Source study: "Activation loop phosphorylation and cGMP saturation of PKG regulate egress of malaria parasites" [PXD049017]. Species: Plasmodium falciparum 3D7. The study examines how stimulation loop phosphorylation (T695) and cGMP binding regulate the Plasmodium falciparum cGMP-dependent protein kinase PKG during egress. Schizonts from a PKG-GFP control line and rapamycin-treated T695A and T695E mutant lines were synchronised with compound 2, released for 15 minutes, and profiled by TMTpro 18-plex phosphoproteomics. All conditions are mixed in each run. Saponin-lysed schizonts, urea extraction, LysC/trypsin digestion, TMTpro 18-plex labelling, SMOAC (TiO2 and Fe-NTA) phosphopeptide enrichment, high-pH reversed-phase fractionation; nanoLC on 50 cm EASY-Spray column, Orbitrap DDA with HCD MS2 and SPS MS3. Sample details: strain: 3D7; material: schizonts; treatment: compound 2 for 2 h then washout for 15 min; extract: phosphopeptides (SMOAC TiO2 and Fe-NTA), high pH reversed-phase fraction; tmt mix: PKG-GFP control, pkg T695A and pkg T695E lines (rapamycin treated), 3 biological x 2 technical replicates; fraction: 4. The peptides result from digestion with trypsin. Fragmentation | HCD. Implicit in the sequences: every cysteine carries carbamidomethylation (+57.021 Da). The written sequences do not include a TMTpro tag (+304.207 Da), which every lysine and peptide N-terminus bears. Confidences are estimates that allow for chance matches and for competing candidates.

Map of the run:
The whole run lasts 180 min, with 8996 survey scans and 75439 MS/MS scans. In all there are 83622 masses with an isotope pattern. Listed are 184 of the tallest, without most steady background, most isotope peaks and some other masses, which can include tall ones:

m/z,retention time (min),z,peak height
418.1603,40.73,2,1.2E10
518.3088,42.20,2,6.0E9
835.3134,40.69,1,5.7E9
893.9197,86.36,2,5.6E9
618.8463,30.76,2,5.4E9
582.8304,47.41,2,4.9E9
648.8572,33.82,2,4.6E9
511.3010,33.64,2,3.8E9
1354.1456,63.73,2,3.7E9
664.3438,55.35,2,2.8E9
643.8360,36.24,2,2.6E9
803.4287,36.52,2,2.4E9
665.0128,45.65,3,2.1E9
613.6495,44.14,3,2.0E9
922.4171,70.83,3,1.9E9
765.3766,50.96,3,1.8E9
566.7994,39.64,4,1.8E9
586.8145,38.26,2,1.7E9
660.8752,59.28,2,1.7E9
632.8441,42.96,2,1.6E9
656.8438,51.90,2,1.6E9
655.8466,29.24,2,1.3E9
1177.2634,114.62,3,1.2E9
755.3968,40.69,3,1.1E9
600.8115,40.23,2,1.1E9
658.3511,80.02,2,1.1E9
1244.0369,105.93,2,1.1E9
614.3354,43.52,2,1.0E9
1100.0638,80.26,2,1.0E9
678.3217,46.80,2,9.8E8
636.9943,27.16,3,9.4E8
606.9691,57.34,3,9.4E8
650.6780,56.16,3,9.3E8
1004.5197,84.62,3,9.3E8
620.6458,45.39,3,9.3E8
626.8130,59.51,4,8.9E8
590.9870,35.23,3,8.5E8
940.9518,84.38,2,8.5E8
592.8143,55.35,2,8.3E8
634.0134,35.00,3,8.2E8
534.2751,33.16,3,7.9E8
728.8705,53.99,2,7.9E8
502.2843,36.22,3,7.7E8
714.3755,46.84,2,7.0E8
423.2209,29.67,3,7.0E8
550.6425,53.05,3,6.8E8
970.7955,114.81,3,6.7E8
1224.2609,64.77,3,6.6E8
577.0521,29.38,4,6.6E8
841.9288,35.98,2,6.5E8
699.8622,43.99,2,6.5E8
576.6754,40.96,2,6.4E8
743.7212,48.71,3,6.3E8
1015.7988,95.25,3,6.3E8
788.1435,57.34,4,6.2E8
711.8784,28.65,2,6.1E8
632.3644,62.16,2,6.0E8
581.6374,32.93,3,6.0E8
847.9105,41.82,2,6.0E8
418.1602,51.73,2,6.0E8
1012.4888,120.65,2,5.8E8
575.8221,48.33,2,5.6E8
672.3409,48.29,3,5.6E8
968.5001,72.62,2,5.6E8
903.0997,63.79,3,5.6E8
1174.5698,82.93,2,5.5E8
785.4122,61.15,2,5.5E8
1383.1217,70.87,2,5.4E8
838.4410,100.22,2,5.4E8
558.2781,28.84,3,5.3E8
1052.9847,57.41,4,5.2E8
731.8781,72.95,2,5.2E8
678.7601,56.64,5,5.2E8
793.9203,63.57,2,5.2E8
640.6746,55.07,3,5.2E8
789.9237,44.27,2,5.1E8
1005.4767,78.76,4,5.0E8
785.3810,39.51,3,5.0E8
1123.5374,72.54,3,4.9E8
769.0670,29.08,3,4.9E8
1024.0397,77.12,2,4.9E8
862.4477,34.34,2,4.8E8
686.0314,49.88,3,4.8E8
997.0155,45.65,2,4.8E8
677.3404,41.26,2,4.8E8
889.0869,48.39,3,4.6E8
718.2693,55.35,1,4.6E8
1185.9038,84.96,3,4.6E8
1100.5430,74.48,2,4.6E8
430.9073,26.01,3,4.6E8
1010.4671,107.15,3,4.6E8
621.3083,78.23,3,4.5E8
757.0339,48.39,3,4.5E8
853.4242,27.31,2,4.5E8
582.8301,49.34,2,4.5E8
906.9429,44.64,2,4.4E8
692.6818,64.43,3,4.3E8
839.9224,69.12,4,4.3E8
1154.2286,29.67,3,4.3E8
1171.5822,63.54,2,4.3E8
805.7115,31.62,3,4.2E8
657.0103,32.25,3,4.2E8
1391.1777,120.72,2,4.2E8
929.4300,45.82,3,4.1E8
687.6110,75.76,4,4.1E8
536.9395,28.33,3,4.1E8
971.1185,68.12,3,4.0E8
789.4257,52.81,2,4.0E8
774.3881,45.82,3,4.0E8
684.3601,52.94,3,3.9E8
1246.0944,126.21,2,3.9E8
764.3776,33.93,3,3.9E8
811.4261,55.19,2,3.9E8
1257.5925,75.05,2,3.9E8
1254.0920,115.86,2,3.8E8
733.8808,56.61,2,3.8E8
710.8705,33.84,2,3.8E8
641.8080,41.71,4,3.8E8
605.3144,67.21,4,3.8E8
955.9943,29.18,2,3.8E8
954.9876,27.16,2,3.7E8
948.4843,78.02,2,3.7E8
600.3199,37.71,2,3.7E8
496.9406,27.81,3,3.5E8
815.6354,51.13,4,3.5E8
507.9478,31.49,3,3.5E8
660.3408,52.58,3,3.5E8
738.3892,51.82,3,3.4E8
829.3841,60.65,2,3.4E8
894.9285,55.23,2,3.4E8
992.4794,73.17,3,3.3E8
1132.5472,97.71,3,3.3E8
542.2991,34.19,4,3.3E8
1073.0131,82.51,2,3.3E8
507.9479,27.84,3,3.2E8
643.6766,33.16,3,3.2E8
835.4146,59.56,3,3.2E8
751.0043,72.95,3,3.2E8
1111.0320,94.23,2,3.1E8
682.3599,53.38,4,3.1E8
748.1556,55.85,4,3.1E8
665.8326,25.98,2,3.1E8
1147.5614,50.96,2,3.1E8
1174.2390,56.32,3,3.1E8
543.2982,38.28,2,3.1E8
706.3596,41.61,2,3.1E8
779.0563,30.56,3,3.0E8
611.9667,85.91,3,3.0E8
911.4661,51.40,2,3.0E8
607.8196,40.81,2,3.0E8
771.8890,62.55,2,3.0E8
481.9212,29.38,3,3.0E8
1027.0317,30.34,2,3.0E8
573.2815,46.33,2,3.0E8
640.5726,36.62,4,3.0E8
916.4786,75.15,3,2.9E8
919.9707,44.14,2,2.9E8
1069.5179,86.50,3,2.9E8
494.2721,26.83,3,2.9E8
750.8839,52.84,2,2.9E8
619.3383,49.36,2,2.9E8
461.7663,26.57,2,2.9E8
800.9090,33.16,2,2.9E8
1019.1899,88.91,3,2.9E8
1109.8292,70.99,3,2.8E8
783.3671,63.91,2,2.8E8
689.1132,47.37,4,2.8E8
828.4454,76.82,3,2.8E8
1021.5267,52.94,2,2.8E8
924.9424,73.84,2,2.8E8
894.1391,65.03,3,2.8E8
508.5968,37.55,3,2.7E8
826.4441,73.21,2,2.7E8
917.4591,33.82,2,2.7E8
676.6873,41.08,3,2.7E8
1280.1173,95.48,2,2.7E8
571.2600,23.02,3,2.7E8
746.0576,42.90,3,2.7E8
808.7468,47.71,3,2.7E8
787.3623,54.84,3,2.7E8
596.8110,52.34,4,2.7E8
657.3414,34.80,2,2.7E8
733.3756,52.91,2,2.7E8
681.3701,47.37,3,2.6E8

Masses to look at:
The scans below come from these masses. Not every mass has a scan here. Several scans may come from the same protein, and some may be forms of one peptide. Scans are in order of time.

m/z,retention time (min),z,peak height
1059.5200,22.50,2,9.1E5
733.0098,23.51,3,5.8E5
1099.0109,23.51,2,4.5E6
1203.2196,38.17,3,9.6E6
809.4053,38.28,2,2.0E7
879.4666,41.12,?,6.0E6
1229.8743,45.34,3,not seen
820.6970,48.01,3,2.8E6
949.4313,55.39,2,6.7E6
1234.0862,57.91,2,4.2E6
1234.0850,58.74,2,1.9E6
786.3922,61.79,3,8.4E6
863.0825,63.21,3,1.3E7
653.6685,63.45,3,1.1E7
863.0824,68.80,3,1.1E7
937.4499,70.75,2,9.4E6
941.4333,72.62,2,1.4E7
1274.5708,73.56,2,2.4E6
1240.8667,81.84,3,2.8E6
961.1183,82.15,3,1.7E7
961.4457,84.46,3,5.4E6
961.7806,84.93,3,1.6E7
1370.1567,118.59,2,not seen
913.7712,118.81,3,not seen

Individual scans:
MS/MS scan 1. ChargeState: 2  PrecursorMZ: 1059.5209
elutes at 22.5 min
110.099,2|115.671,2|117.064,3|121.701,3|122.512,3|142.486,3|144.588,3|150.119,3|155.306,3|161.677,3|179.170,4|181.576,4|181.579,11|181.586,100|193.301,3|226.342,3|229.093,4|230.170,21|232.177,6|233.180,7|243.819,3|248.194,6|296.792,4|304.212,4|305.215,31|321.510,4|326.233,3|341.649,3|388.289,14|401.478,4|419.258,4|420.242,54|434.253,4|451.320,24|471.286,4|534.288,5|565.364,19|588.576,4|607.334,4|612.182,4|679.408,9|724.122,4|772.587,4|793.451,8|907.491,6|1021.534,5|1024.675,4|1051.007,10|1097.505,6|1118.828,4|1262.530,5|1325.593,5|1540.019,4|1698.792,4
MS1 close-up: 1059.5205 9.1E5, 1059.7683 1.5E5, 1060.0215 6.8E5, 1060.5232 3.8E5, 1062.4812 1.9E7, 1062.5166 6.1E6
Peak annotations: y1 +K at 451.320, y2 +N at 565.364, y3 +N at 679.408, y4 +N at 793.451, y5 +N at 907.491, y6 +N at 1021.534, y13 at 1698.792, b1 +N[+0.9840] at 420.242, b2 +N at 534.288, b8 at 1097.505, b10 +NN at 1325.593, a3 at 607.334, precursor-NH3++ at 1051.007, whole tag at 305.215
Top candidate: N[+0.9840]NTSSSSNNNNNNK
Certainty: probable
Close rivals: NN[+0.9840]TSSSSNNNNNNK (unlikely)
From: Putative E3 ubiquitin-protein ligase protein PFF1365c (PFF1365c, C6KTB7)

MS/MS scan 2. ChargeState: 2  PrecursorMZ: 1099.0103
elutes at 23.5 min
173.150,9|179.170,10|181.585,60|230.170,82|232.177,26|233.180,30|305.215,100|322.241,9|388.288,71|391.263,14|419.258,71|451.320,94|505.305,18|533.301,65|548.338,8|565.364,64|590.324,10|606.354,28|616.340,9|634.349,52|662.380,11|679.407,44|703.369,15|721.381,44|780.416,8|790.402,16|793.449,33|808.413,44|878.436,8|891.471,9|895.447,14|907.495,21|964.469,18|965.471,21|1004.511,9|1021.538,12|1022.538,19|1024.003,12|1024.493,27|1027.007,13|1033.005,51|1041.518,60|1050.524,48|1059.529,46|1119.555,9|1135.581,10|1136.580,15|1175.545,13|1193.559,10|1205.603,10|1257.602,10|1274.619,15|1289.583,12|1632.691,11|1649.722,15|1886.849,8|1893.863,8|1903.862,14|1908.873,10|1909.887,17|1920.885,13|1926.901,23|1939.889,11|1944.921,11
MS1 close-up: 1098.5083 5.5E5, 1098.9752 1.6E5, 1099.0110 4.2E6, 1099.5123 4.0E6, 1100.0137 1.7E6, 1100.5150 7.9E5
Relative to scan 1, the neutral mass is about 78.98 Da heavier. The peaks in common include that scan's y1, y2, y3, y4, y5 and y6.
Peak annotations: y1 +K at 451.320, y2 +N at 565.364, y3 +N at 679.407, y4 +N at 793.449, y5 +N at 907.495, y6 +N at 1021.538, y7 +N at 1135.581, b1 +N at 419.258, b2 +N at 533.301, b3 +T at 634.349, b4 +S at 721.381, b5 +S at 808.413, b6 +S at 895.447, y2-NH3 at 548.338, y3-NH3 at 662.380, y6-NH3 at 1004.511, b3-H2O at 616.340, b4-H2O at 703.369, b5-H2O at 790.402, b7-H3PO4 at 964.469, a1 at 391.263, a2 at 505.305, a3 at 606.354, a5 at 780.416, whole tag at 305.215, b7-H3PO4 13C at 965.471
Top candidate: NNTSSSS[+79.9663]NNNNNNK
Certainty: probable
From: Putative E3 ubiquitin-protein ligase protein PFF1365c (PFF1365c, C6KTB7)

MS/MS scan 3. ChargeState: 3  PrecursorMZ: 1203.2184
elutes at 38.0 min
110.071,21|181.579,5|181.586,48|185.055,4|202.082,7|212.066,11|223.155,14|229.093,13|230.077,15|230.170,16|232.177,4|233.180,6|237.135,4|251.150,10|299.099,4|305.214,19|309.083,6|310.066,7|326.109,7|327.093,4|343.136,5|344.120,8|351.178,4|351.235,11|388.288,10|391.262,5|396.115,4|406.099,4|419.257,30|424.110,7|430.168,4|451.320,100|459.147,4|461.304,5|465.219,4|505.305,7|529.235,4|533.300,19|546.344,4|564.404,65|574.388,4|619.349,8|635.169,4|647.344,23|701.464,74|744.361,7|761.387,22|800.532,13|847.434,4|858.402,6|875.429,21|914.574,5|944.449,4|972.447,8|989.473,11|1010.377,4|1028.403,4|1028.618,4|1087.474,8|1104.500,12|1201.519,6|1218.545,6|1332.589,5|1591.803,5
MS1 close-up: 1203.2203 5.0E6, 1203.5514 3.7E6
Peak annotations: y1 +K at 451.320, y2 +I at 564.404, y3 +H at 701.464, y3++ at 351.235, y4 +V at 800.532, y5 +N at 914.574, y6 +N at 1028.618, b1 +N at 419.257, b2 +N at 533.300, b3 +N at 647.344, b4 +N at 761.387, b5 +N at 875.429, b6 +N at 989.473, b7 +D at 1104.500, b8 +N at 1218.545, b9 +N at 1332.589, b4-NH3 at 744.361, b5-NH3 at 858.402, b6-NH3 at 972.447, b7-NH3 at 1087.474, b8-NH3 at 1201.519, a1 at 391.262, a2 at 505.305, a3 at 619.349, a5 at 847.434, internal SN at 202.082, internal HI-CO at 223.155, internal NN at 229.093, internal ND at 230.077, internal VH at 237.135, internal HI at 251.150, internal NNN at 343.136, internal NND at 344.120, internal NVH at 351.178, internal NSNN at 430.168, internal NDND at 459.147, internal NNVH at 465.219, immonium H at 110.071, whole tag at 305.214
Top candidate: NNNNNNDNNNDNDNICSNSNNNVHIK
Certainty: confident
From: Putative E3 ubiquitin-protein ligase protein PFF1365c (PFF1365c, C6KTB7)

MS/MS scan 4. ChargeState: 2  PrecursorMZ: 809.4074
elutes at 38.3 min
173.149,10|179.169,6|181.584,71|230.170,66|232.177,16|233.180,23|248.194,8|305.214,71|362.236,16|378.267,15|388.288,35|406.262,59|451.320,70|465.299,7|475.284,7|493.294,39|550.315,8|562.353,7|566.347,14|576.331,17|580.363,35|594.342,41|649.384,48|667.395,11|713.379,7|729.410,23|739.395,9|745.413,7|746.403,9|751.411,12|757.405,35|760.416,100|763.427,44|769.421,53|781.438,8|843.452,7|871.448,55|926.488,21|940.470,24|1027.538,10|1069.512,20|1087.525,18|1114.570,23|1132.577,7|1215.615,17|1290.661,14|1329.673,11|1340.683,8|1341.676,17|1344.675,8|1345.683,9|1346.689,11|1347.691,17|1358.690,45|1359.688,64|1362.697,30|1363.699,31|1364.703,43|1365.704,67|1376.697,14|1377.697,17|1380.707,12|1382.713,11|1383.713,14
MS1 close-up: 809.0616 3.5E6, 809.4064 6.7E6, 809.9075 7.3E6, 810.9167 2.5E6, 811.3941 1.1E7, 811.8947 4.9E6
Peak annotations: y1 +K at 451.320, y2 +E at 580.363, b1 +T at 406.262, b2 +S at 493.294, b3 +T at 594.342, b4 +Y at 757.405, b5 +N at 871.448, y2-H2O at 562.353, y3-H3PO4 at 649.384, y4-H3PO4 at 763.427, y5-H3PO4 at 926.488, y6-H3PO4 at 1027.538, y7-H3PO4 at 1114.570, b2-H2O at 475.284, b3-H2O at 576.331, b4-H2O at 739.395, b6-H3PO4 at 940.470, b7-H3PO4 at 1069.512, a1 at 378.267, a2 at 465.299, a3 at 566.347, a4 at 729.410, a5 at 843.452, precursor-H3PO4++ at 760.416, whole tag at 305.214
Top candidate: TSTYNS[+79.9663]EK
Certainty: confident
From: Putative E3 ubiquitin-protein ligase protein PFF1365c (PFF1365c, C6KTB7)

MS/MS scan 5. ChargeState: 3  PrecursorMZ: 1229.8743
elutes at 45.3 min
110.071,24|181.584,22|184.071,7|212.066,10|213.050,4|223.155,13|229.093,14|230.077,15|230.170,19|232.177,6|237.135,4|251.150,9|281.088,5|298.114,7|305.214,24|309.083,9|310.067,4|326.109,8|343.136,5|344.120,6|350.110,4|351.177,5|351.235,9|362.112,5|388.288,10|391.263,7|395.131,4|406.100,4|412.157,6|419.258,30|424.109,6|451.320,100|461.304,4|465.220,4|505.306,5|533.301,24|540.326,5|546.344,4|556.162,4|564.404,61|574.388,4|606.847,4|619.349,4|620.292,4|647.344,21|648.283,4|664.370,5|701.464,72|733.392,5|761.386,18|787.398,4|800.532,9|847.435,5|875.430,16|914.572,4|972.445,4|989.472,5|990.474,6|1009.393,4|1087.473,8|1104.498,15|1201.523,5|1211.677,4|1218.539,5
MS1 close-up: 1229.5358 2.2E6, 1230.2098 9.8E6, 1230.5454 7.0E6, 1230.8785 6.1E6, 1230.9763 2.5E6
Relative to scan 3, the neutral mass is about 79.97 Da heavier. Recurring here: that scan's b7, b8, y1, y2, y3, y3++, y4 and y5.
Peak annotations: y1 +K at 451.320, y2 +I at 564.404, y3 +H at 701.464, y3++ at 351.235, y4 +V at 800.532, y5 +N at 914.572, b1 +N at 419.258, b2 +N at 533.301, b3 +N at 647.344, b4 +N at 761.386, b5 +N at 875.430, b6 +N at 989.472, b7 +D at 1104.498, b8 +N at 1218.539, y8-H3PO4 at 1211.677, b6-NH3 at 972.445, b7-NH3 at 1087.473, b8-NH3 at 1201.523, a1 at 391.263, a2 at 505.306, a3 at 619.349, a4 at 733.392, a5 at 847.435, internal HI-CO at 223.155, internal NN at 229.093, internal ND at 230.077, internal VH at 237.135, internal HI at 251.150, internal NNN at 343.136, internal NND at 344.120, internal NVH at 351.177, internal CSN at 362.112, internal NNVH at 465.220, immonium H at 110.071, whole tag at 305.214, b6 13C at 990.474
Top candidate: NNNNNNDNNNDNDNICSNS[+79.9663]NNNVHIK
Certainty: likely
Close rivals: NNNNNNDNNNDNDNICS[+79.9663]NSNNNVHIK (unlikely)
From: Putative E3 ubiquitin-protein ligase protein PFF1365c (PFF1365c, C6KTB7)

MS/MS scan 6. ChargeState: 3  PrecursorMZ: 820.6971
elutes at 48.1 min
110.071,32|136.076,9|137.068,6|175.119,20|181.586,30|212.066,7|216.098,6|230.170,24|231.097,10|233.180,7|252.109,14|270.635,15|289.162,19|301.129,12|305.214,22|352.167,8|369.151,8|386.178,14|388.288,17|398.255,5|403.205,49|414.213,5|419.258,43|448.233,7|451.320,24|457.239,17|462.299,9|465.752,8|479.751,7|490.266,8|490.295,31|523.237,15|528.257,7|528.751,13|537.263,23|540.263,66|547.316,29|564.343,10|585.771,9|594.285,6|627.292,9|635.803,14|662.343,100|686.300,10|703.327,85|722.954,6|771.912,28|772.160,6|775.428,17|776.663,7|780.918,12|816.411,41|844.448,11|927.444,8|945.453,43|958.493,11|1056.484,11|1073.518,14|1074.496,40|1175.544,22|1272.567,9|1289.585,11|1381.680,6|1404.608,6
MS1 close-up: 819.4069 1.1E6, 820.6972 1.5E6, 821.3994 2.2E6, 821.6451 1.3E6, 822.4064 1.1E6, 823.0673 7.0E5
Peak annotations: y1 +R at 175.119, y2 +N at 289.162, y3 +N at 403.205, y4 +H at 540.263, y4++ at 270.635, y5 +Y at 703.327, y5++ at 352.167, y6 +I at 816.411, y7 +E at 945.453, y8 +E at 1074.496, y9 +T at 1175.544, y10 +N at 1289.585, y11 +D at 1404.608, b1 +N at 419.258, b2 +A at 490.295, b3 +G at 547.316, b4 +D at 662.343, b5 +L at 775.428, y3-NH3 at 386.178, y4-NH3 at 523.237, y5-NH3 at 686.300, y7-H2O at 927.444, y8-H2O++ at 528.751, y10-NH3 at 1272.567, b6-H3PO4 at 844.448, b7-H3PO4 at 958.493, b8-H3PO4 at 1073.518, a2 at 462.299, internal NT at 216.098, internal TE at 231.097, internal HN at 252.109, internal YH at 301.129, internal IYH at 414.213, internal IYHN at 528.257, immonium H at 110.071, immonium Y at 136.076, whole tag at 305.214
Top candidate: NAGDLS[+79.9663]NDNTEEIYHNNR
Certainty: confident
From: Putative E3 ubiquitin-protein ligase protein PFF1365c (PFF1365c, C6KTB7)

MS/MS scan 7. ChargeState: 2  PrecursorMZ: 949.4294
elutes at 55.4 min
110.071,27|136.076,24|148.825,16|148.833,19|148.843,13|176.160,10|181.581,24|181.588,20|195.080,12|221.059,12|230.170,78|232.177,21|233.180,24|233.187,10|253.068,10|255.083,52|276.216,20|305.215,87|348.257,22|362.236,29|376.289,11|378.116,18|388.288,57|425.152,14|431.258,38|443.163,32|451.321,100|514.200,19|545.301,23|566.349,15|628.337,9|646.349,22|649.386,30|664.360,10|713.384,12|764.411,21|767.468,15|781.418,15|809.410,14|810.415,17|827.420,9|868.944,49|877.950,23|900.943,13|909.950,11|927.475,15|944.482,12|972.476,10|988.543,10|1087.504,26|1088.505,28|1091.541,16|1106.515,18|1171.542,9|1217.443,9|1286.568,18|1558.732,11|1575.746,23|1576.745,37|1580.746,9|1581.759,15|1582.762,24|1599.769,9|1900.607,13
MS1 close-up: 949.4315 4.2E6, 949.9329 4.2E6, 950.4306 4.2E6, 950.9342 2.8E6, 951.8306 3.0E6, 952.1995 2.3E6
Peak annotations: y1 +K at 451.321, y2 +D at 566.349, y3 +M[+15.9949] at 713.384, b1 +G at 362.236, y3-CH4SO at 649.386, y4-CH4SO at 764.411, y4-H2O at 810.415, y5-CH4SO at 927.475, b2-H3PO4 at 431.258, b3-H3PO4 at 545.301, b4-H3PO4 at 646.349, b5-H3PO4 at 809.410, b6-H3PO4 at 972.476, b7-H3PO4 at 1087.504, immonium Y at 136.076, whole tag at 305.215, b7-H3PO4 13C at 1088.505
Top candidate: GS[+79.9663]NTYYDM[+15.9949]DK
Certainty: probable
From: Putative E3 ubiquitin-protein ligase protein PFF1365c (PFF1365c, C6KTB7)

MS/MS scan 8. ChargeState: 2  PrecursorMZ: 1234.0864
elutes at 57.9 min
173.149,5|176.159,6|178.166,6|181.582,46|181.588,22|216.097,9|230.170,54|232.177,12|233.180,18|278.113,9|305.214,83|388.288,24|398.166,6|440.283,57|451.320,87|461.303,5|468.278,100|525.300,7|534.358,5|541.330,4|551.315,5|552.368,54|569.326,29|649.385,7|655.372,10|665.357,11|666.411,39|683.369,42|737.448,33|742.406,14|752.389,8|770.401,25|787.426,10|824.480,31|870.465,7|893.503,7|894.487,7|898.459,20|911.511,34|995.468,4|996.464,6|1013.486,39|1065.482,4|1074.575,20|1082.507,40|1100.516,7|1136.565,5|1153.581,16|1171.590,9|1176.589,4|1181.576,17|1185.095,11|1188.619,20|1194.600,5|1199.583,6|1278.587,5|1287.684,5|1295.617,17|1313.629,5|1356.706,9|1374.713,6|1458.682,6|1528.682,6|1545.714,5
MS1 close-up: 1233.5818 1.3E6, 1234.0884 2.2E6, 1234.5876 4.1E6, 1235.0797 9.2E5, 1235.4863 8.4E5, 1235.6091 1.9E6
Peak annotations: y1 +K at 451.320, y2 +T at 552.368, y3 +N at 666.411, y4 +A at 737.448, y5 +S at 824.480, y6 +S at 911.511, y7 +Y at 1074.575, y8 +N at 1188.619, y9 +V at 1287.684, b1 +Y at 468.278, b2 +T at 569.326, b3 +N at 683.369, b4 +S at 770.401, b5 +Q at 898.459, b6 +D at 1013.486, y2-H2O at 534.358, y3-NH3 at 649.385, y6-H2O at 893.503, y6-NH3 at 894.487, y8-NH3 at 1171.590, y10-H3PO4 at 1356.706, b2-H2O at 551.315, b3-H2O at 665.357, b4-H2O at 752.389, b6-H2O at 995.468, b6-NH3 at 996.464, b7-H3PO4 at 1082.507, b8-H3PO4 at 1181.576, b9-H3PO4 at 1295.617, b10-H3PO4 at 1458.682, b11-H3PO4 at 1545.714, a1 at 440.283, a2 at 541.330, a3 at 655.372, a4 at 742.406, a5 at 870.465, precursor-H3PO4++ at 1185.095, internal TN at 216.097, internal NY at 278.113, whole tag at 305.214
Top candidate: YTNSQDS[+79.9663]VNYSSANTK
Certainty: confident
From: Putative E3 ubiquitin-protein ligase protein PFF1365c (PFF1365c, C6KTB7)

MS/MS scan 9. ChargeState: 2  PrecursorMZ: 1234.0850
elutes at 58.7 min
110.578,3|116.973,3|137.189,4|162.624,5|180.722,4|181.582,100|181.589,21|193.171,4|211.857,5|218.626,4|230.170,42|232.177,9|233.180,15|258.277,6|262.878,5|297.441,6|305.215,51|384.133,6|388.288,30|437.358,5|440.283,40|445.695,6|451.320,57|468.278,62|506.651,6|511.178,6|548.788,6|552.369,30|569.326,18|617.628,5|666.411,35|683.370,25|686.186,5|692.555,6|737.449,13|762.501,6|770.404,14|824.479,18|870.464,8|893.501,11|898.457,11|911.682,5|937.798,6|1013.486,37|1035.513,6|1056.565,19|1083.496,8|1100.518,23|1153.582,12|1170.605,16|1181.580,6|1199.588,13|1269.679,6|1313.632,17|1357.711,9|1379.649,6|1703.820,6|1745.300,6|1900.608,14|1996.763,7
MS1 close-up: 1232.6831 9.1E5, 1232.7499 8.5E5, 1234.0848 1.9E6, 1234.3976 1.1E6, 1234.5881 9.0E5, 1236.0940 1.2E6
The same precursor as scan 8. A modification may sit on another residue here, which would move the fragments between the two sites. The peaks in common include that scan's b4, b5, b6, y1, y2, y3, y4 and y5.
Peak annotations: y1 +K at 451.320, y2 +T at 552.369, y3 +N at 666.411, y4 +A at 737.449, y5 +S at 824.479, b1 +Y at 468.278, b2 +T at 569.326, b3 +N at 683.370, b4 +S at 770.404, b5 +Q at 898.457, b6 +D at 1013.486, b7 +S at 1100.518, b8 +V at 1199.588, b9 +N at 1313.632, y6-H3PO4 at 893.501, y7-H3PO4 at 1056.565, y8-H3PO4 at 1170.605, y9-H3PO4 at 1269.679, b7-NH3 at 1083.496, b8-H2O at 1181.580, a1 at 440.283, a5 at 870.464, whole tag at 305.215
Top candidate: YTNSQDSVNYS[+79.9663]SANTK
Certainty: confident
From: Putative E3 ubiquitin-protein ligase protein PFF1365c (PFF1365c, C6KTB7)

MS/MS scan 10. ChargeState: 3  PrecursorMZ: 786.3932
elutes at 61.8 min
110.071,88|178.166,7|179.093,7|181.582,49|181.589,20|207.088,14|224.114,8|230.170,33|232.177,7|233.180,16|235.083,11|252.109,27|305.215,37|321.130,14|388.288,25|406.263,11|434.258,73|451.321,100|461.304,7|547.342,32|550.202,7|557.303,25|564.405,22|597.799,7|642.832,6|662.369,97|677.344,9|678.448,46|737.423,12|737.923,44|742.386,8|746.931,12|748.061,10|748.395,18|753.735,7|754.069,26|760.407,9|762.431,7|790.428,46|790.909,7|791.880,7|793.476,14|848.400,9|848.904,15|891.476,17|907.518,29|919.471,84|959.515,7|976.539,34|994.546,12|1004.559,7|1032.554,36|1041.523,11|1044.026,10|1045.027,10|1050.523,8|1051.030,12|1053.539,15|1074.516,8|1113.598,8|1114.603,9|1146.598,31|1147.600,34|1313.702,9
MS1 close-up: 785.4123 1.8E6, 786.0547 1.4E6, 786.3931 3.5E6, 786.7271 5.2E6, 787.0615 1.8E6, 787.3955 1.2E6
Peak annotations: y1 +K at 451.321, y2 +I at 564.405, y3 +N at 678.448, y4 +D at 793.476, y5 +N at 907.518, y6 +S[+79.9663] at 1074.516, y11++ at 848.400, b1 +E at 434.258, b2 +I at 547.342, b3 +D at 662.369, b4 +Q at 790.428, b5 +E at 919.471, b6 +I at 1032.554, b7 +N at 1146.598, y6-H3PO4 at 976.539, y7-H3PO4 at 1113.598, y7-H3PO4++ at 557.303, a1 at 406.263, a4 at 762.431, a5 at 891.476, a6 at 1004.559, precursor-H3PO4+++ at 753.735, internal NH-CO at 224.114, internal NH at 252.109, immonium H at 110.071, whole tag at 305.215, y11++ 13C at 848.904, y7-H3PO4 13C at 1114.603, b7 13C at 1147.600
Top candidate: EIDQEINHS[+79.9663]NDNIK
Certainty: confident
From: Putative E3 ubiquitin-protein ligase protein PFF1365c (PFF1365c, C6KTB7)

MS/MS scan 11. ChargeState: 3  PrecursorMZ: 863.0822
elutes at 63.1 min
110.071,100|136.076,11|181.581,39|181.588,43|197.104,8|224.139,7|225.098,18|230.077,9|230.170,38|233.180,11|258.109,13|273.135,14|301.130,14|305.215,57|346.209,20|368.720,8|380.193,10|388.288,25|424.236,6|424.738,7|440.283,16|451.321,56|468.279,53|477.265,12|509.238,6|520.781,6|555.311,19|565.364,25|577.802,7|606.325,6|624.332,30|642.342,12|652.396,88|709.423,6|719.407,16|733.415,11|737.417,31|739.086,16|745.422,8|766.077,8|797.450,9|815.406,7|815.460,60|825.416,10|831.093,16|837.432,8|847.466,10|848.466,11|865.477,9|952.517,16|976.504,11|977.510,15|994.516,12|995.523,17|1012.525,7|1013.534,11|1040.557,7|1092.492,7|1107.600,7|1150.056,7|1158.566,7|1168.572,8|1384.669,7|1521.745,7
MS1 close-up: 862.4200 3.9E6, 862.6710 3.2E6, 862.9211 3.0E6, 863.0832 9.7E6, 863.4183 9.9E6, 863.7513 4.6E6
Peak annotations: y1 +K at 451.321, y2 +N at 565.364, y3 +S at 652.396, y4 +Y at 815.460, y5 +H at 952.517, b1 +Y at 468.279, b2 +S at 555.311, b6 at 1092.492, y4-H2O at 797.450, b3-H3PO4 at 624.332, b4-H3PO4 at 737.417, b5-H3PO4 at 865.477, b6-H3PO4 at 994.516, b7-H3PO4 at 1107.600, a1 at 440.283, internal SH-CO at 197.104, internal SH at 225.098, internal ND at 230.077, internal QE at 258.109, internal HY-CO at 273.135, internal HY at 301.130, immonium H at 110.071, immonium Y at 136.076, whole tag at 305.215
Top candidate: YSS[+79.9663]IQEINDNSHYSNK
Certainty: probable
From: Putative E3 ubiquitin-protein ligase protein PFF1365c (PFF1365c, C6KTB7)

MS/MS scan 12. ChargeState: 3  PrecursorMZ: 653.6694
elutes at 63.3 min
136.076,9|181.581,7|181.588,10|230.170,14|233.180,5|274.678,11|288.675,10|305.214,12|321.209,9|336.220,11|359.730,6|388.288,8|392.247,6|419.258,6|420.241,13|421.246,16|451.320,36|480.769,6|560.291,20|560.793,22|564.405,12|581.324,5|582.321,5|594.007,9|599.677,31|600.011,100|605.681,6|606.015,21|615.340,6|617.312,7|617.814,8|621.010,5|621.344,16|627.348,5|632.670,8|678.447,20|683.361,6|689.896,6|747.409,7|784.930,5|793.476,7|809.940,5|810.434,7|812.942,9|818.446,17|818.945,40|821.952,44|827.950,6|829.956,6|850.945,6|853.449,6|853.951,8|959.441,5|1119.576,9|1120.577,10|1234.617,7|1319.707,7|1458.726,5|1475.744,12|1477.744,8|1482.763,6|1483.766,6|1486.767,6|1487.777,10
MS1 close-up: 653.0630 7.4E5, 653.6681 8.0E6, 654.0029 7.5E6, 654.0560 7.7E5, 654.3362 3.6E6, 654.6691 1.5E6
Peak annotations: y1 +K at 451.320, y2 +L at 564.405, y3 +N at 678.447, y4 +D at 793.476, b1 +D at 420.241, b2++ +R at 288.675, b4-H2O at 818.446, a1 at 392.247, precursor-H3PO4+++ at 621.010, immonium Y at 136.076, whole tag at 305.214
Top candidate: DRM[+15.9949]IS[+79.9663]YDNLK
Certainty: possible
Close rivals: DRM[+15.9949]ISY[+79.9663]DNLK (possible)
From: Putative E3 ubiquitin-protein ligase protein PFF1365c (PFF1365c, C6KTB7)

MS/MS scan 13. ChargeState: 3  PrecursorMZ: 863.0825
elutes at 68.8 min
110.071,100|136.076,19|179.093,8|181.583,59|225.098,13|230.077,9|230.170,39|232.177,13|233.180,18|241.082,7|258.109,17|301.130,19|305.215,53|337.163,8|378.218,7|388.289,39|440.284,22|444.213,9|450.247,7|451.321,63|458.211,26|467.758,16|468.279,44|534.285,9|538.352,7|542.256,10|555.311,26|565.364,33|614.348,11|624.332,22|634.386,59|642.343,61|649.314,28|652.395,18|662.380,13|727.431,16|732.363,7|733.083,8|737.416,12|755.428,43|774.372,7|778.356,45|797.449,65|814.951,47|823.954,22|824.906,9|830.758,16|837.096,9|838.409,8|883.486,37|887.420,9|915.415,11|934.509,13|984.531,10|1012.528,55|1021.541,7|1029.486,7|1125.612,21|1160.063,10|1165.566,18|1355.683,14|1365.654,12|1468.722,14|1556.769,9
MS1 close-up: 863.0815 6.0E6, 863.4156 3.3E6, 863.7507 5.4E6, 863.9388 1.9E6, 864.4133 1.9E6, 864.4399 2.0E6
The same precursor as scan 11, but 6 min later. A modification may sit on another residue here, which would move the fragments between the two sites. The peaks in common include scan 11's b1, b2, y1 and y2.
Peak annotations: y1 +K at 451.321, y2 +N at 565.364, y3 +S[+79.9663] at 732.363, b1 +Y at 468.279, b2 +S at 555.311, b3 +S at 642.343, b4 +I at 755.428, b5 +Q at 883.486, b6 +E at 1012.528, b7 +I at 1125.612, b10 +NDN at 1468.722, y3-H3PO4 at 634.386, y4-H3PO4 at 797.449, y5-H3PO4 at 934.509, y5-H3PO4++ at 467.758, y6-H3PO4 at 1021.541, b3-H2O at 624.332, b4-H2O at 737.416, a1 at 440.284, a3 at 614.348, a4 at 727.431, a6 at 984.531, internal SH at 225.098, internal ND at 230.077, internal QE at 258.109, internal HY at 301.130, immonium H at 110.071, immonium Y at 136.076, whole tag at 305.215
Top candidate: YSSIQEINDNSHYS[+79.9663]NK
Certainty: confident
From: Putative E3 ubiquitin-protein ligase protein PFF1365c (PFF1365c, C6KTB7)

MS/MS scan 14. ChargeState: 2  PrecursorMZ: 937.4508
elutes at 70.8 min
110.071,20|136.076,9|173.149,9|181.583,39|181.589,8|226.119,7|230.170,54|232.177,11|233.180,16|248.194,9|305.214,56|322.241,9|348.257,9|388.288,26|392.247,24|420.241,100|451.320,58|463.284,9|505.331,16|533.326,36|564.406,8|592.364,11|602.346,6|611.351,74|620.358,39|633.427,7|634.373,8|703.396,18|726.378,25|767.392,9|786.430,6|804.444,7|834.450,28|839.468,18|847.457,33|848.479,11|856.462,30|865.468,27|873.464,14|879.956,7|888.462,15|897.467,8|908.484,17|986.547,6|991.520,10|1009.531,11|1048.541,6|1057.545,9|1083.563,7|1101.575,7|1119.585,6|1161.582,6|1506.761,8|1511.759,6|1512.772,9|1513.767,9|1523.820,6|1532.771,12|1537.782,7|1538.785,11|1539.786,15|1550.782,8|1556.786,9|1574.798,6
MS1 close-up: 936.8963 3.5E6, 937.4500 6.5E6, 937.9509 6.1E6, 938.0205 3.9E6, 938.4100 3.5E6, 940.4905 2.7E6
Peak annotations: y1 +K at 451.320, y2 +C at 611.351, y3 +D at 726.378, y4 +L at 839.468, b1 +D at 420.241, b2 +L at 533.326, b3 +S at 620.358, b4 +M[+15.9949] at 767.392, y5-H3PO4 at 908.484, y6-H3PO4 at 1009.531, b3-H2O at 602.346, b4-CH4SO at 703.396, b5-CH4SO at 804.444, a1 at 392.247, a2 at 505.331, a3 at 592.364, precursor-H3PO4++ at 888.462, whole tag at 305.214
Top candidate: DLSM[+15.9949]TS[+79.9663]LDCK
Certainty: probable
Close rivals: DLSM[+15.9949]T[+79.9663]SLDCK (unlikely)
From: Putative E3 ubiquitin-protein ligase protein PFF1365c (PFF1365c, C6KTB7)

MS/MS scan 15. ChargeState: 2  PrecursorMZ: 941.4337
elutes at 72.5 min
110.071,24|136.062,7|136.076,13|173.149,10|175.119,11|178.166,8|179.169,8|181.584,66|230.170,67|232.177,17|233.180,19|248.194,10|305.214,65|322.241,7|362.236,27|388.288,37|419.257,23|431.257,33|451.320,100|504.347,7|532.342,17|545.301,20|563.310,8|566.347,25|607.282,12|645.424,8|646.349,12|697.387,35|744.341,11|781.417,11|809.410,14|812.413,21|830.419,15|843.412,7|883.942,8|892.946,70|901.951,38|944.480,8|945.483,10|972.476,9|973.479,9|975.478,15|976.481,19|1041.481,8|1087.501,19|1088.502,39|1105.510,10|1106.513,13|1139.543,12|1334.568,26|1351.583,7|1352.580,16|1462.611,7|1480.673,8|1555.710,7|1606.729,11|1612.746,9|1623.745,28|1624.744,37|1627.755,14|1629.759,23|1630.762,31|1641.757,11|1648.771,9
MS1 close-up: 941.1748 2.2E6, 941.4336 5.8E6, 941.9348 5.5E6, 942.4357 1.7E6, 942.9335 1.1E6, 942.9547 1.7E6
Against scan 7, this peptide measures about 15.99 Da lighter. Shared peaks include scan 7's b1, y1 and y2. Moved by the same mass: scan 7's y3 to 697.387.
Peak annotations: y1 +K at 451.320, y2 +D at 566.347, y3 +M at 697.387, y4 +D at 812.413, y5 +Y at 975.478, b1 +G at 362.236, b3 +SN at 563.310, b2-H2O at 431.257, b3-H2O at 545.301, b4-H3PO4 at 646.349, b5-H3PO4 at 809.410, b6-H3PO4 at 972.476, b7-H3PO4 at 1087.501, immonium Y at 136.076, whole tag at 305.214, b6-H3PO4 13C at 973.479, y5 13C at 976.481
Top candidate: GSNT[+79.9663]YYDMDK
Certainty: likely
Close rivals: GS[+79.9663]NTYYDMDK (unlikely)
From: Putative E3 ubiquitin-protein ligase protein PFF1365c (PFF1365c, C6KTB7)

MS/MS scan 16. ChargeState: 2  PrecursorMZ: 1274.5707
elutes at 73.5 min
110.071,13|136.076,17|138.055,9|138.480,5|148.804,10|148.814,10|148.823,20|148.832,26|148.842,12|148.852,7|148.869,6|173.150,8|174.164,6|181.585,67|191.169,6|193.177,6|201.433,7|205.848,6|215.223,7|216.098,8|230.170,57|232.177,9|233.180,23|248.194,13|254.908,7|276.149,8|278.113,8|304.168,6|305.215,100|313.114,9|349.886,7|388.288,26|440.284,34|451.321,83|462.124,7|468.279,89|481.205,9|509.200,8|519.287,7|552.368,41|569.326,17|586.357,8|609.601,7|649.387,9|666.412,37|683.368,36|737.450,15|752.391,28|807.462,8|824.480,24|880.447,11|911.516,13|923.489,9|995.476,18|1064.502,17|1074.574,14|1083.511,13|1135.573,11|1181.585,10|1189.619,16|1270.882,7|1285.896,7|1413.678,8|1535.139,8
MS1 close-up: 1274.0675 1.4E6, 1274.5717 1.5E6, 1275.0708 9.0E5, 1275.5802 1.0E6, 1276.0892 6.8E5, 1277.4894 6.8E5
Peak annotations: y1 +K at 451.321, y2 +T at 552.368, y3 +N at 666.412, y4 +A at 737.450, y5 +S at 824.480, y6 +S at 911.516, y7 +Y at 1074.574, b1 +Y at 468.279, b2 +T at 569.326, b3 +N at 683.368, y3-NH3 at 649.387, y5-NH3 at 807.462, b4-H3PO4 at 752.391, b5-H3PO4 at 880.447, b6-H3PO4 at 995.476, a1 at 440.284, internal TN at 216.098, internal NY at 278.113, immonium Y at 136.076, whole tag at 305.215
Top candidate: YTNS[+79.9663]QDS[+79.9663]VNYSSANTK isolated at M+1
Certainty: likely
Close rivals: YTNS[+79.9663]QDS[+79.9663]VN[+0.9840]YSSANTK (unlikely); YTNS[+79.9663]QDSVNY[+79.9663]SSANTK isolated at M+1 (unlikely)
From: Putative E3 ubiquitin-protein ligase protein PFF1365c (PFF1365c, C6KTB7)

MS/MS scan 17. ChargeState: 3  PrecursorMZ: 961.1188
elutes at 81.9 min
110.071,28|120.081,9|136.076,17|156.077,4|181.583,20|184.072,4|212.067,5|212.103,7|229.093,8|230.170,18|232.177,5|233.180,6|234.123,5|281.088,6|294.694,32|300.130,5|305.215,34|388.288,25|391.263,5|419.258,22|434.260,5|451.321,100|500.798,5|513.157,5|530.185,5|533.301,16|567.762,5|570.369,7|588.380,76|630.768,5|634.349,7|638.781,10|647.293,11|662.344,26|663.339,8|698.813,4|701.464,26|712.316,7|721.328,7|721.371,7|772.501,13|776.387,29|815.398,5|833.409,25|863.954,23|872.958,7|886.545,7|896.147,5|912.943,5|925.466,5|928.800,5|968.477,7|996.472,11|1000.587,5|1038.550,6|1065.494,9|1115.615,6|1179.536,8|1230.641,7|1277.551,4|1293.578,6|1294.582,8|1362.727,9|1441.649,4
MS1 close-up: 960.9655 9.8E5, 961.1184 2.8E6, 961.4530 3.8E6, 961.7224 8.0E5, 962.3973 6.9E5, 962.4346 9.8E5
Peak annotations: y1 +K at 451.321, y2 +H at 588.380, y2++ at 294.694, y3 +L at 701.464, y4 +A at 772.501, y5 +N at 886.545, y6 +N at 1000.587, y6++ at 500.798, y7 +D at 1115.615, y8 +D at 1230.641, b1 +N at 419.258, b2 +N at 533.301, b3 +E at 662.344, b4 +N at 776.387, b5 +G at 833.409, b6 +Y at 996.472, y2-H2O at 570.369, b5-H2O at 815.398, b7-H3PO4 at 1065.494, b8-H3PO4 at 1179.536, b9-H3PO4 at 1293.578, a1 at 391.263, a3 at 634.349, a6 at 968.477, internal NN at 229.093, internal NNA at 300.130, immonium H at 110.071, immonium F at 120.081, immonium Y at 136.076, whole tag at 305.215, b9-H3PO4 13C at 1294.582
Top candidate: NNENGYS[+79.9663]NNFLDDNNALHK
Certainty: confident
From: Putative E3 ubiquitin-protein ligase protein PFF1365c (PFF1365c, C6KTB7)

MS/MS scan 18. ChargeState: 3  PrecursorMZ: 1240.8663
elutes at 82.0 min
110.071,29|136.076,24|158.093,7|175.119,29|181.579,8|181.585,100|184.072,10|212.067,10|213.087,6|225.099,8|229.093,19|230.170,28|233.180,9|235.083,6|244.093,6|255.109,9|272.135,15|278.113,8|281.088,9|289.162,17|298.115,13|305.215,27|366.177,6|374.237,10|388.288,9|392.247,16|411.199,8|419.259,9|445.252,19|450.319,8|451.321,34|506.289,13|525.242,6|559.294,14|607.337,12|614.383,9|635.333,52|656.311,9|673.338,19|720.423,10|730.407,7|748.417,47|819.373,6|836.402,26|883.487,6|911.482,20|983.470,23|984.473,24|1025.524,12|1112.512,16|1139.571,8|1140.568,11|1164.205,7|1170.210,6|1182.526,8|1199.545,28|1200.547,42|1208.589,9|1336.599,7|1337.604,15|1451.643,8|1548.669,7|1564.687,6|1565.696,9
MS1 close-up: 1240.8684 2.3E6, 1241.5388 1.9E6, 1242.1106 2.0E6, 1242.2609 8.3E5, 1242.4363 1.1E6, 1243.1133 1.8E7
Peak annotations: y1 +R at 175.119, y2 +N at 289.162, y4 +GV at 445.252, y5 +N at 559.294, y6 +N at 673.338, y7 +Y at 836.402, y8 +F at 983.470, y9 +E at 1112.512, y10 +S at 1199.545, y11 +H at 1336.599, y13 +NN at 1564.687, b1 +S at 392.247, b2 +N at 506.289, b3 +E at 635.333, b4 +L at 748.417, b5 +Y at 911.482, b6 +N at 1025.524, b7 +N at 1139.571, y1-NH3 at 158.093, y2-NH3 at 272.135, y6-NH3 at 656.311, y7-NH3 at 819.373, y10-NH3 at 1182.526, b4-H2O at 730.407, b8-H3PO4 at 1208.589, a3 at 607.337, a4 at 720.423, a5 at 883.487, internal HS at 225.099, internal NN at 229.093, internal NE at 244.093, internal YN at 278.113, internal S[+79.9663]L at 281.088, immonium H at 110.071, immonium Y at 136.076, whole tag at 305.215, y8 13C at 984.473, b7 13C at 1140.568, y10 13C at 1200.547, y11 13C at 1337.604, y13 13C at 1565.696
Top candidate: SNELYNNS[+79.9663]LNNS[+79.9663]NNINNHSEFYNNGVNR isolated at M+1
Certainty: likely
Close rivals: SNELYNNS[+79.9663]LNNS[+79.9663]NNINN[+0.9840]HSEFYNNGVNR (unlikely)
From: Putative E3 ubiquitin-protein ligase protein PFF1365c (PFF1365c, C6KTB7)

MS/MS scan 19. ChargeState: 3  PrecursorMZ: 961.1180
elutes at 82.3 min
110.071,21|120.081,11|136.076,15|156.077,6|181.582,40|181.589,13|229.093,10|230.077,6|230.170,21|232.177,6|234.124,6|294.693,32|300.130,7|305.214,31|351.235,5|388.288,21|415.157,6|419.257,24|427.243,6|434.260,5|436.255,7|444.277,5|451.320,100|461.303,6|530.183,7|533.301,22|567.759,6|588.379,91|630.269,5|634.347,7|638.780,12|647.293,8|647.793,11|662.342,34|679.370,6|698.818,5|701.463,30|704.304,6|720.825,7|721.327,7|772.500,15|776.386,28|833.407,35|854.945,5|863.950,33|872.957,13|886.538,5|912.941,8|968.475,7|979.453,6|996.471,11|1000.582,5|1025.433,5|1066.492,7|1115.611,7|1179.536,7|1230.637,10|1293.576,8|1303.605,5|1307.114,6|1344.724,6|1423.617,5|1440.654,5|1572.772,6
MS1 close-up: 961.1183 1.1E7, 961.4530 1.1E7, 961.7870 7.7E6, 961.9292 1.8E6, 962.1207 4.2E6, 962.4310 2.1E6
The same precursor as scan 17 and at about the same time. Recurring here: that scan's y2, y2++, y3, y4, y5, y6, y7 and y8.
Peak annotations: y1 +K at 451.320, y2 +H at 588.379, y2++ at 294.693, y3 +L at 701.463, y3++ at 351.235, y4 +A at 772.500, y5 +N at 886.538, y6 +N at 1000.582, y7 +D at 1115.611, y8 +D at 1230.637, b1 +N at 419.257, b2 +N at 533.301, b3 +E at 662.342, b4 +N at 776.386, b5 +G at 833.407, b6 +Y at 996.471, b8-H3PO4 at 1179.536, b9-H3PO4 at 1293.576, b10-H3PO4 at 1440.654, a3 at 634.347, a6 at 968.475, internal NN at 229.093, internal DN at 230.077, internal NNA at 300.130, internal NENG at 415.157, immonium H at 110.071, immonium F at 120.081, immonium Y at 136.076, whole tag at 305.214
Top candidate: NNENGYS[+79.9663]NNFLDDNNALHK
Certainty: confident
From: Putative E3 ubiquitin-protein ligase protein PFF1365c (PFF1365c, C6KTB7)

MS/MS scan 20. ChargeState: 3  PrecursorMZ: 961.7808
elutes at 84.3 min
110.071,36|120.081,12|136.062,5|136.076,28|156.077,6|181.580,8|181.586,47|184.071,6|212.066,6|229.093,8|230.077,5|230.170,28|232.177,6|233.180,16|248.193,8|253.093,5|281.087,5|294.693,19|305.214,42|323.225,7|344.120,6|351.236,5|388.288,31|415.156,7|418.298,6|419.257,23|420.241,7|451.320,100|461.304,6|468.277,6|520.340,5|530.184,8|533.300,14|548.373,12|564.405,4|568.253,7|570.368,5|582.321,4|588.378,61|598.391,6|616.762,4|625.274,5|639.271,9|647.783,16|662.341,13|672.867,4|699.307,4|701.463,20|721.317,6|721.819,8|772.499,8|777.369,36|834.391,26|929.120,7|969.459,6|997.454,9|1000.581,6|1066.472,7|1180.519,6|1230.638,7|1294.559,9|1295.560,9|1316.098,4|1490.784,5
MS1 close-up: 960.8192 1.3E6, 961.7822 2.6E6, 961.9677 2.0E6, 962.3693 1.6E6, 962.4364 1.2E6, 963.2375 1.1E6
Peak annotations: y1 +K at 451.320, y2 +H at 588.378, y2++ at 294.693, y3 +L at 701.463, y3++ at 351.236, y4 +A at 772.499, y6 +NN at 1000.581, y8 +DD at 1230.638, y10 +FL at 1490.784, b1 +N at 419.257, b2 +N at 533.300, b3 +E at 662.341, b4 +N[+0.9840] at 777.369, b5 +G at 834.391, y2-H2O at 570.368, internal NN at 229.093, internal DN at 230.077, internal DNN at 344.120, internal DNNA at 415.156, immonium H at 110.071, immonium F at 120.081, immonium Y at 136.076, whole tag at 305.214
Top candidate: NNEN[+0.9840]GY[+79.9663]SNNFLDDNNALHK isolated at M+1
Certainty: probable
From: Putative E3 ubiquitin-protein ligase protein PFF1365c (PFF1365c, C6KTB7)

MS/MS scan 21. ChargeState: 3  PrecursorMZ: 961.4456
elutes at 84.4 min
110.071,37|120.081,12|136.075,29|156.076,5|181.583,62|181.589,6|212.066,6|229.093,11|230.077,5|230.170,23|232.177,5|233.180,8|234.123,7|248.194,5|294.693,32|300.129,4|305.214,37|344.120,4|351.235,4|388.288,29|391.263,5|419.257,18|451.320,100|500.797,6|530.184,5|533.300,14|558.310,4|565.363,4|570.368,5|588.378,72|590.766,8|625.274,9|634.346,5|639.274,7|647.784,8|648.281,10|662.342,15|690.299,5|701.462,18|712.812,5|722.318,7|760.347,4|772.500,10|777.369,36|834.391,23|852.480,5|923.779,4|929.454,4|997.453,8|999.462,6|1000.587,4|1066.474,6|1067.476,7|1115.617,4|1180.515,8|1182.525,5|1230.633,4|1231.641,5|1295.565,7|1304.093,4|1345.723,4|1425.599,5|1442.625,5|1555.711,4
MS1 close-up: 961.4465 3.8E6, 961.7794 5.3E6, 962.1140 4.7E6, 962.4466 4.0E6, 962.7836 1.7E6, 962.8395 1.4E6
Compared with scan 17, this peptide measures about 0.98 Da heavier. Shared peaks include scan 17's y2, y2++, y3, y4, y6, y6++, y7 and y8. Moved by the same mass: that scan's b4 to 777.369, b5 to 834.391.
Peak annotations: y1 +K at 451.320, y2 +H at 588.378, y2++ at 294.693, y3 +L at 701.462, y3++ at 351.235, y4 +A at 772.500, y6 +NN at 1000.587, y6++ at 500.797, y7 +D at 1115.617, y7++ at 558.310, y8 +D at 1230.633, b1 +N at 419.257, b2 +N at 533.300, b3 +E at 662.342, b4 +N[+0.9840] at 777.369, b5 +G at 834.391, y2-H2O at 570.368, b4-NH3 at 760.347, a1 at 391.263, a3 at 634.346, internal NN at 229.093, internal DN at 230.077, internal NNA at 300.129, internal DNN at 344.120, immonium H at 110.071, immonium F at 120.081, immonium Y at 136.075, whole tag at 305.214, y8 13C at 1231.641
Top candidate: NNEN[+0.9840]GY[+79.9663]SNNFLDDNNALHK
Certainty: probable
From: Putative E3 ubiquitin-protein ligase protein PFF1365c (PFF1365c, C6KTB7)

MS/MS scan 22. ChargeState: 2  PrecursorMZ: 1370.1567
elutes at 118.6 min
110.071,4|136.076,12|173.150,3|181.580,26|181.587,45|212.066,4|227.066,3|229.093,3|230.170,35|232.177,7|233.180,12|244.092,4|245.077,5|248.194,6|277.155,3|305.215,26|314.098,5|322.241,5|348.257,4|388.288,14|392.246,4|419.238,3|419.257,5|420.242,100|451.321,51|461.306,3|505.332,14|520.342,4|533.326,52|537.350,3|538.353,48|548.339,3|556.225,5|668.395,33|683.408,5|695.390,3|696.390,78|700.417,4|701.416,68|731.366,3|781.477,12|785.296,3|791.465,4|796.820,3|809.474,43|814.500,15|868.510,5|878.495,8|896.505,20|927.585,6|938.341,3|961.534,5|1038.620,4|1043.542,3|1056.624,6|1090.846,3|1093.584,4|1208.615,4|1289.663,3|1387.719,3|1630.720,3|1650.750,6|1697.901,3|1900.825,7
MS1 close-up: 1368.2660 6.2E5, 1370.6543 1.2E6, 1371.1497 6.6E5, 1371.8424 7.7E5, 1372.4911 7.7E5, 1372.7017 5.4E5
Peak annotations: y1 +K at 451.321, y2 +S at 538.353, y3 +Y at 701.416, y4 +I at 814.500, y5 +L at 927.585, y6 +E at 1056.624, b1 +D at 420.242, b2 +L at 533.326, b3 +Y at 696.390, b4 +L at 809.474, b5 +S at 896.505, b6 +M[+15.9949] at 1043.542, y2-H2O at 520.342, y3-H2O at 683.408, y6-H2O at 1038.620, b4-H2O at 791.465, b5-H2O at 878.495, b7-CH4SO at 1093.584, b8-CH4SO at 1208.615, a1 at 392.246, a2 at 505.332, a3 at 668.395, a4 at 781.477, a5 at 868.510, internal ED-H2O at 227.066, internal ED at 245.077, internal LY at 277.155, immonium Y at 136.076, whole tag at 305.215
Top candidate: DLYLSM[+15.9949]NDS[+79.9663]EDELIYSK
Certainty: confident
From: Putative E3 ubiquitin-protein ligase protein PFF1365c (PFF1365c, C6KTB7)

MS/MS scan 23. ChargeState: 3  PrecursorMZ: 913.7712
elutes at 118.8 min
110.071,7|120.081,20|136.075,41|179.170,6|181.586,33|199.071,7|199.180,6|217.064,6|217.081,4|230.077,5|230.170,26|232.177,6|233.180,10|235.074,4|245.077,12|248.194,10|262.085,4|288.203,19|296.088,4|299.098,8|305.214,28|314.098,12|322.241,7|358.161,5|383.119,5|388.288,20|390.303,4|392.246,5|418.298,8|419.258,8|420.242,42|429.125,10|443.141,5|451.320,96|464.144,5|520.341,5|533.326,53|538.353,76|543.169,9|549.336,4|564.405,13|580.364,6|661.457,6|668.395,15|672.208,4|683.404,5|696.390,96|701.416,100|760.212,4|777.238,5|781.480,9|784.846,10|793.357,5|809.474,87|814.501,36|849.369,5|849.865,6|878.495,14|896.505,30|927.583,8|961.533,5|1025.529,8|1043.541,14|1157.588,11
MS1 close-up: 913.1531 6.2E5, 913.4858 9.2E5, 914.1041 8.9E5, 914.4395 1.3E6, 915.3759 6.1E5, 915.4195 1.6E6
The same neutral mass as scan 22, in a different charge state and at about the same time. The peaks in common include scan 22's b4, b5, b6, y1, y2, y3, y4 and y5.
Peak annotations: y1 +K at 451.320, y2 +S at 538.353, y3 +Y at 701.416, y4 +I at 814.501, y5 +L at 927.583, b1 +D at 420.242, b2 +L at 533.326, b3 +Y at 696.390, b4 +L at 809.474, b5 +S at 896.505, b6 +M[+15.9949] at 1043.541, b7 +N at 1157.588, y2-H2O at 520.341, y3-H2O at 683.404, b5-H2O at 878.495, b6-H2O at 1025.529, a1 at 392.246, a3 at 668.395, a4 at 781.480, internal SM[+15.9949]-H2O at 217.064, internal ED-CO at 217.081, internal ND at 230.077, internal SM[+15.9949] at 235.074, internal ED at 245.077, internal M[+15.9949]N at 262.085, internal DEL at 358.161, internal SM[+15.9949]ND at 464.144, immonium Y at 136.075, whole tag at 305.214
Top candidate: DLYLSM[+15.9949]NDS[+79.9663]EDELIYSK
Certainty: confident
From: Putative E3 ubiquitin-protein ligase protein PFF1365c (PFF1365c, C6KTB7)

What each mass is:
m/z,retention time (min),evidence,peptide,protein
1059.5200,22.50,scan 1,N[+0.9840]NTSSSSNNNNNNK (site uncertain),PFF1365c
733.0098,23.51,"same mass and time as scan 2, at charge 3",NNTSSSS[+79.9663]NNNNNNK,PFF1365c
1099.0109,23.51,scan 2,NNTSSSS[+79.9663]NNNNNNK,PFF1365c
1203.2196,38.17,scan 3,NNNNNNDNNNDNDNICSNSNNNVHIK,PFF1365c
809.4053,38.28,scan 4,TSTYNS[+79.9663]EK,PFF1365c
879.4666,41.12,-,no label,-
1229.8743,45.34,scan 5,NNNNNNDNNNDNDNICSNS[+79.9663]NNNVHIK (site uncertain),PFF1365c
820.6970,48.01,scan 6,NAGDLS[+79.9663]NDNTEEIYHNNR,PFF1365c
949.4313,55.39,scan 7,GS[+79.9663]NTYYDM[+15.9949]DK,PFF1365c
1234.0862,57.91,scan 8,YTNSQDS[+79.9663]VNYSSANTK,PFF1365c
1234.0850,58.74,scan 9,YTNSQDSVNYS[+79.9663]SANTK,PFF1365c
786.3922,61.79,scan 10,EIDQEINHS[+79.9663]NDNIK,PFF1365c
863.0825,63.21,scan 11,YSS[+79.9663]IQEINDNSHYSNK,PFF1365c
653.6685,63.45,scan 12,DRM[+15.9949]IS[+79.9663]YDNLK (site uncertain),PFF1365c
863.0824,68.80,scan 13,YSSIQEINDNSHYS[+79.9663]NK,PFF1365c
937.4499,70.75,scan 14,DLSM[+15.9949]TS[+79.9663]LDCK (site uncertain),PFF1365c
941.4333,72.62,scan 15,GSNT[+79.9663]YYDMDK (site uncertain),PFF1365c
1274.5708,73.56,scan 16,YTNS[+79.9663]QDS[+79.9663]VNYSSANTK isolated at M+1 (modification uncertain),PFF1365c
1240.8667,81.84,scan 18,SNELYNNS[+79.9663]LNNS[+79.9663]NNINNHSEFYNNGVNR isolated at M+1 (uncertain),PFF1365c
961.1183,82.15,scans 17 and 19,NNENGYS[+79.9663]NNFLDDNNALHK,PFF1365c
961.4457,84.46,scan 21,NNEN[+0.9840]GY[+79.9663]SNNFLDDNNALHK,PFF1365c
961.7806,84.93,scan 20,NNEN[+0.9840]GY[+79.9663]SNNFLDDNNALHK isolated at M+1,PFF1365c
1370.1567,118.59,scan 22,DLYLSM[+15.9949]NDS[+79.9663]EDELIYSK,PFF1365c
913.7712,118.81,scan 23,DLYLSM[+15.9949]NDS[+79.9663]EDELIYSK,PFF1365c

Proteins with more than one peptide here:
- Scans 1, 2, 3, 4, 5, 6, 7, 8, 9, 10, 11, 12, 13, 14, 15, 16, 17, 18, 19, 20, 21, 22 and 23: 13 peptides of Putative E3 ubiquitin-protein ligase protein PFF1365c (PFF1365c, C6KTB7). These scans cover residues 4997-5014, 5392-5407, 7185-7224, 7243-7258, 7300-7318, 7328-7337, 7719-7728, 8192-8205, 8306-8313, 8758-8774, 8801-8828 and 8839-8848 of its 10287 residues.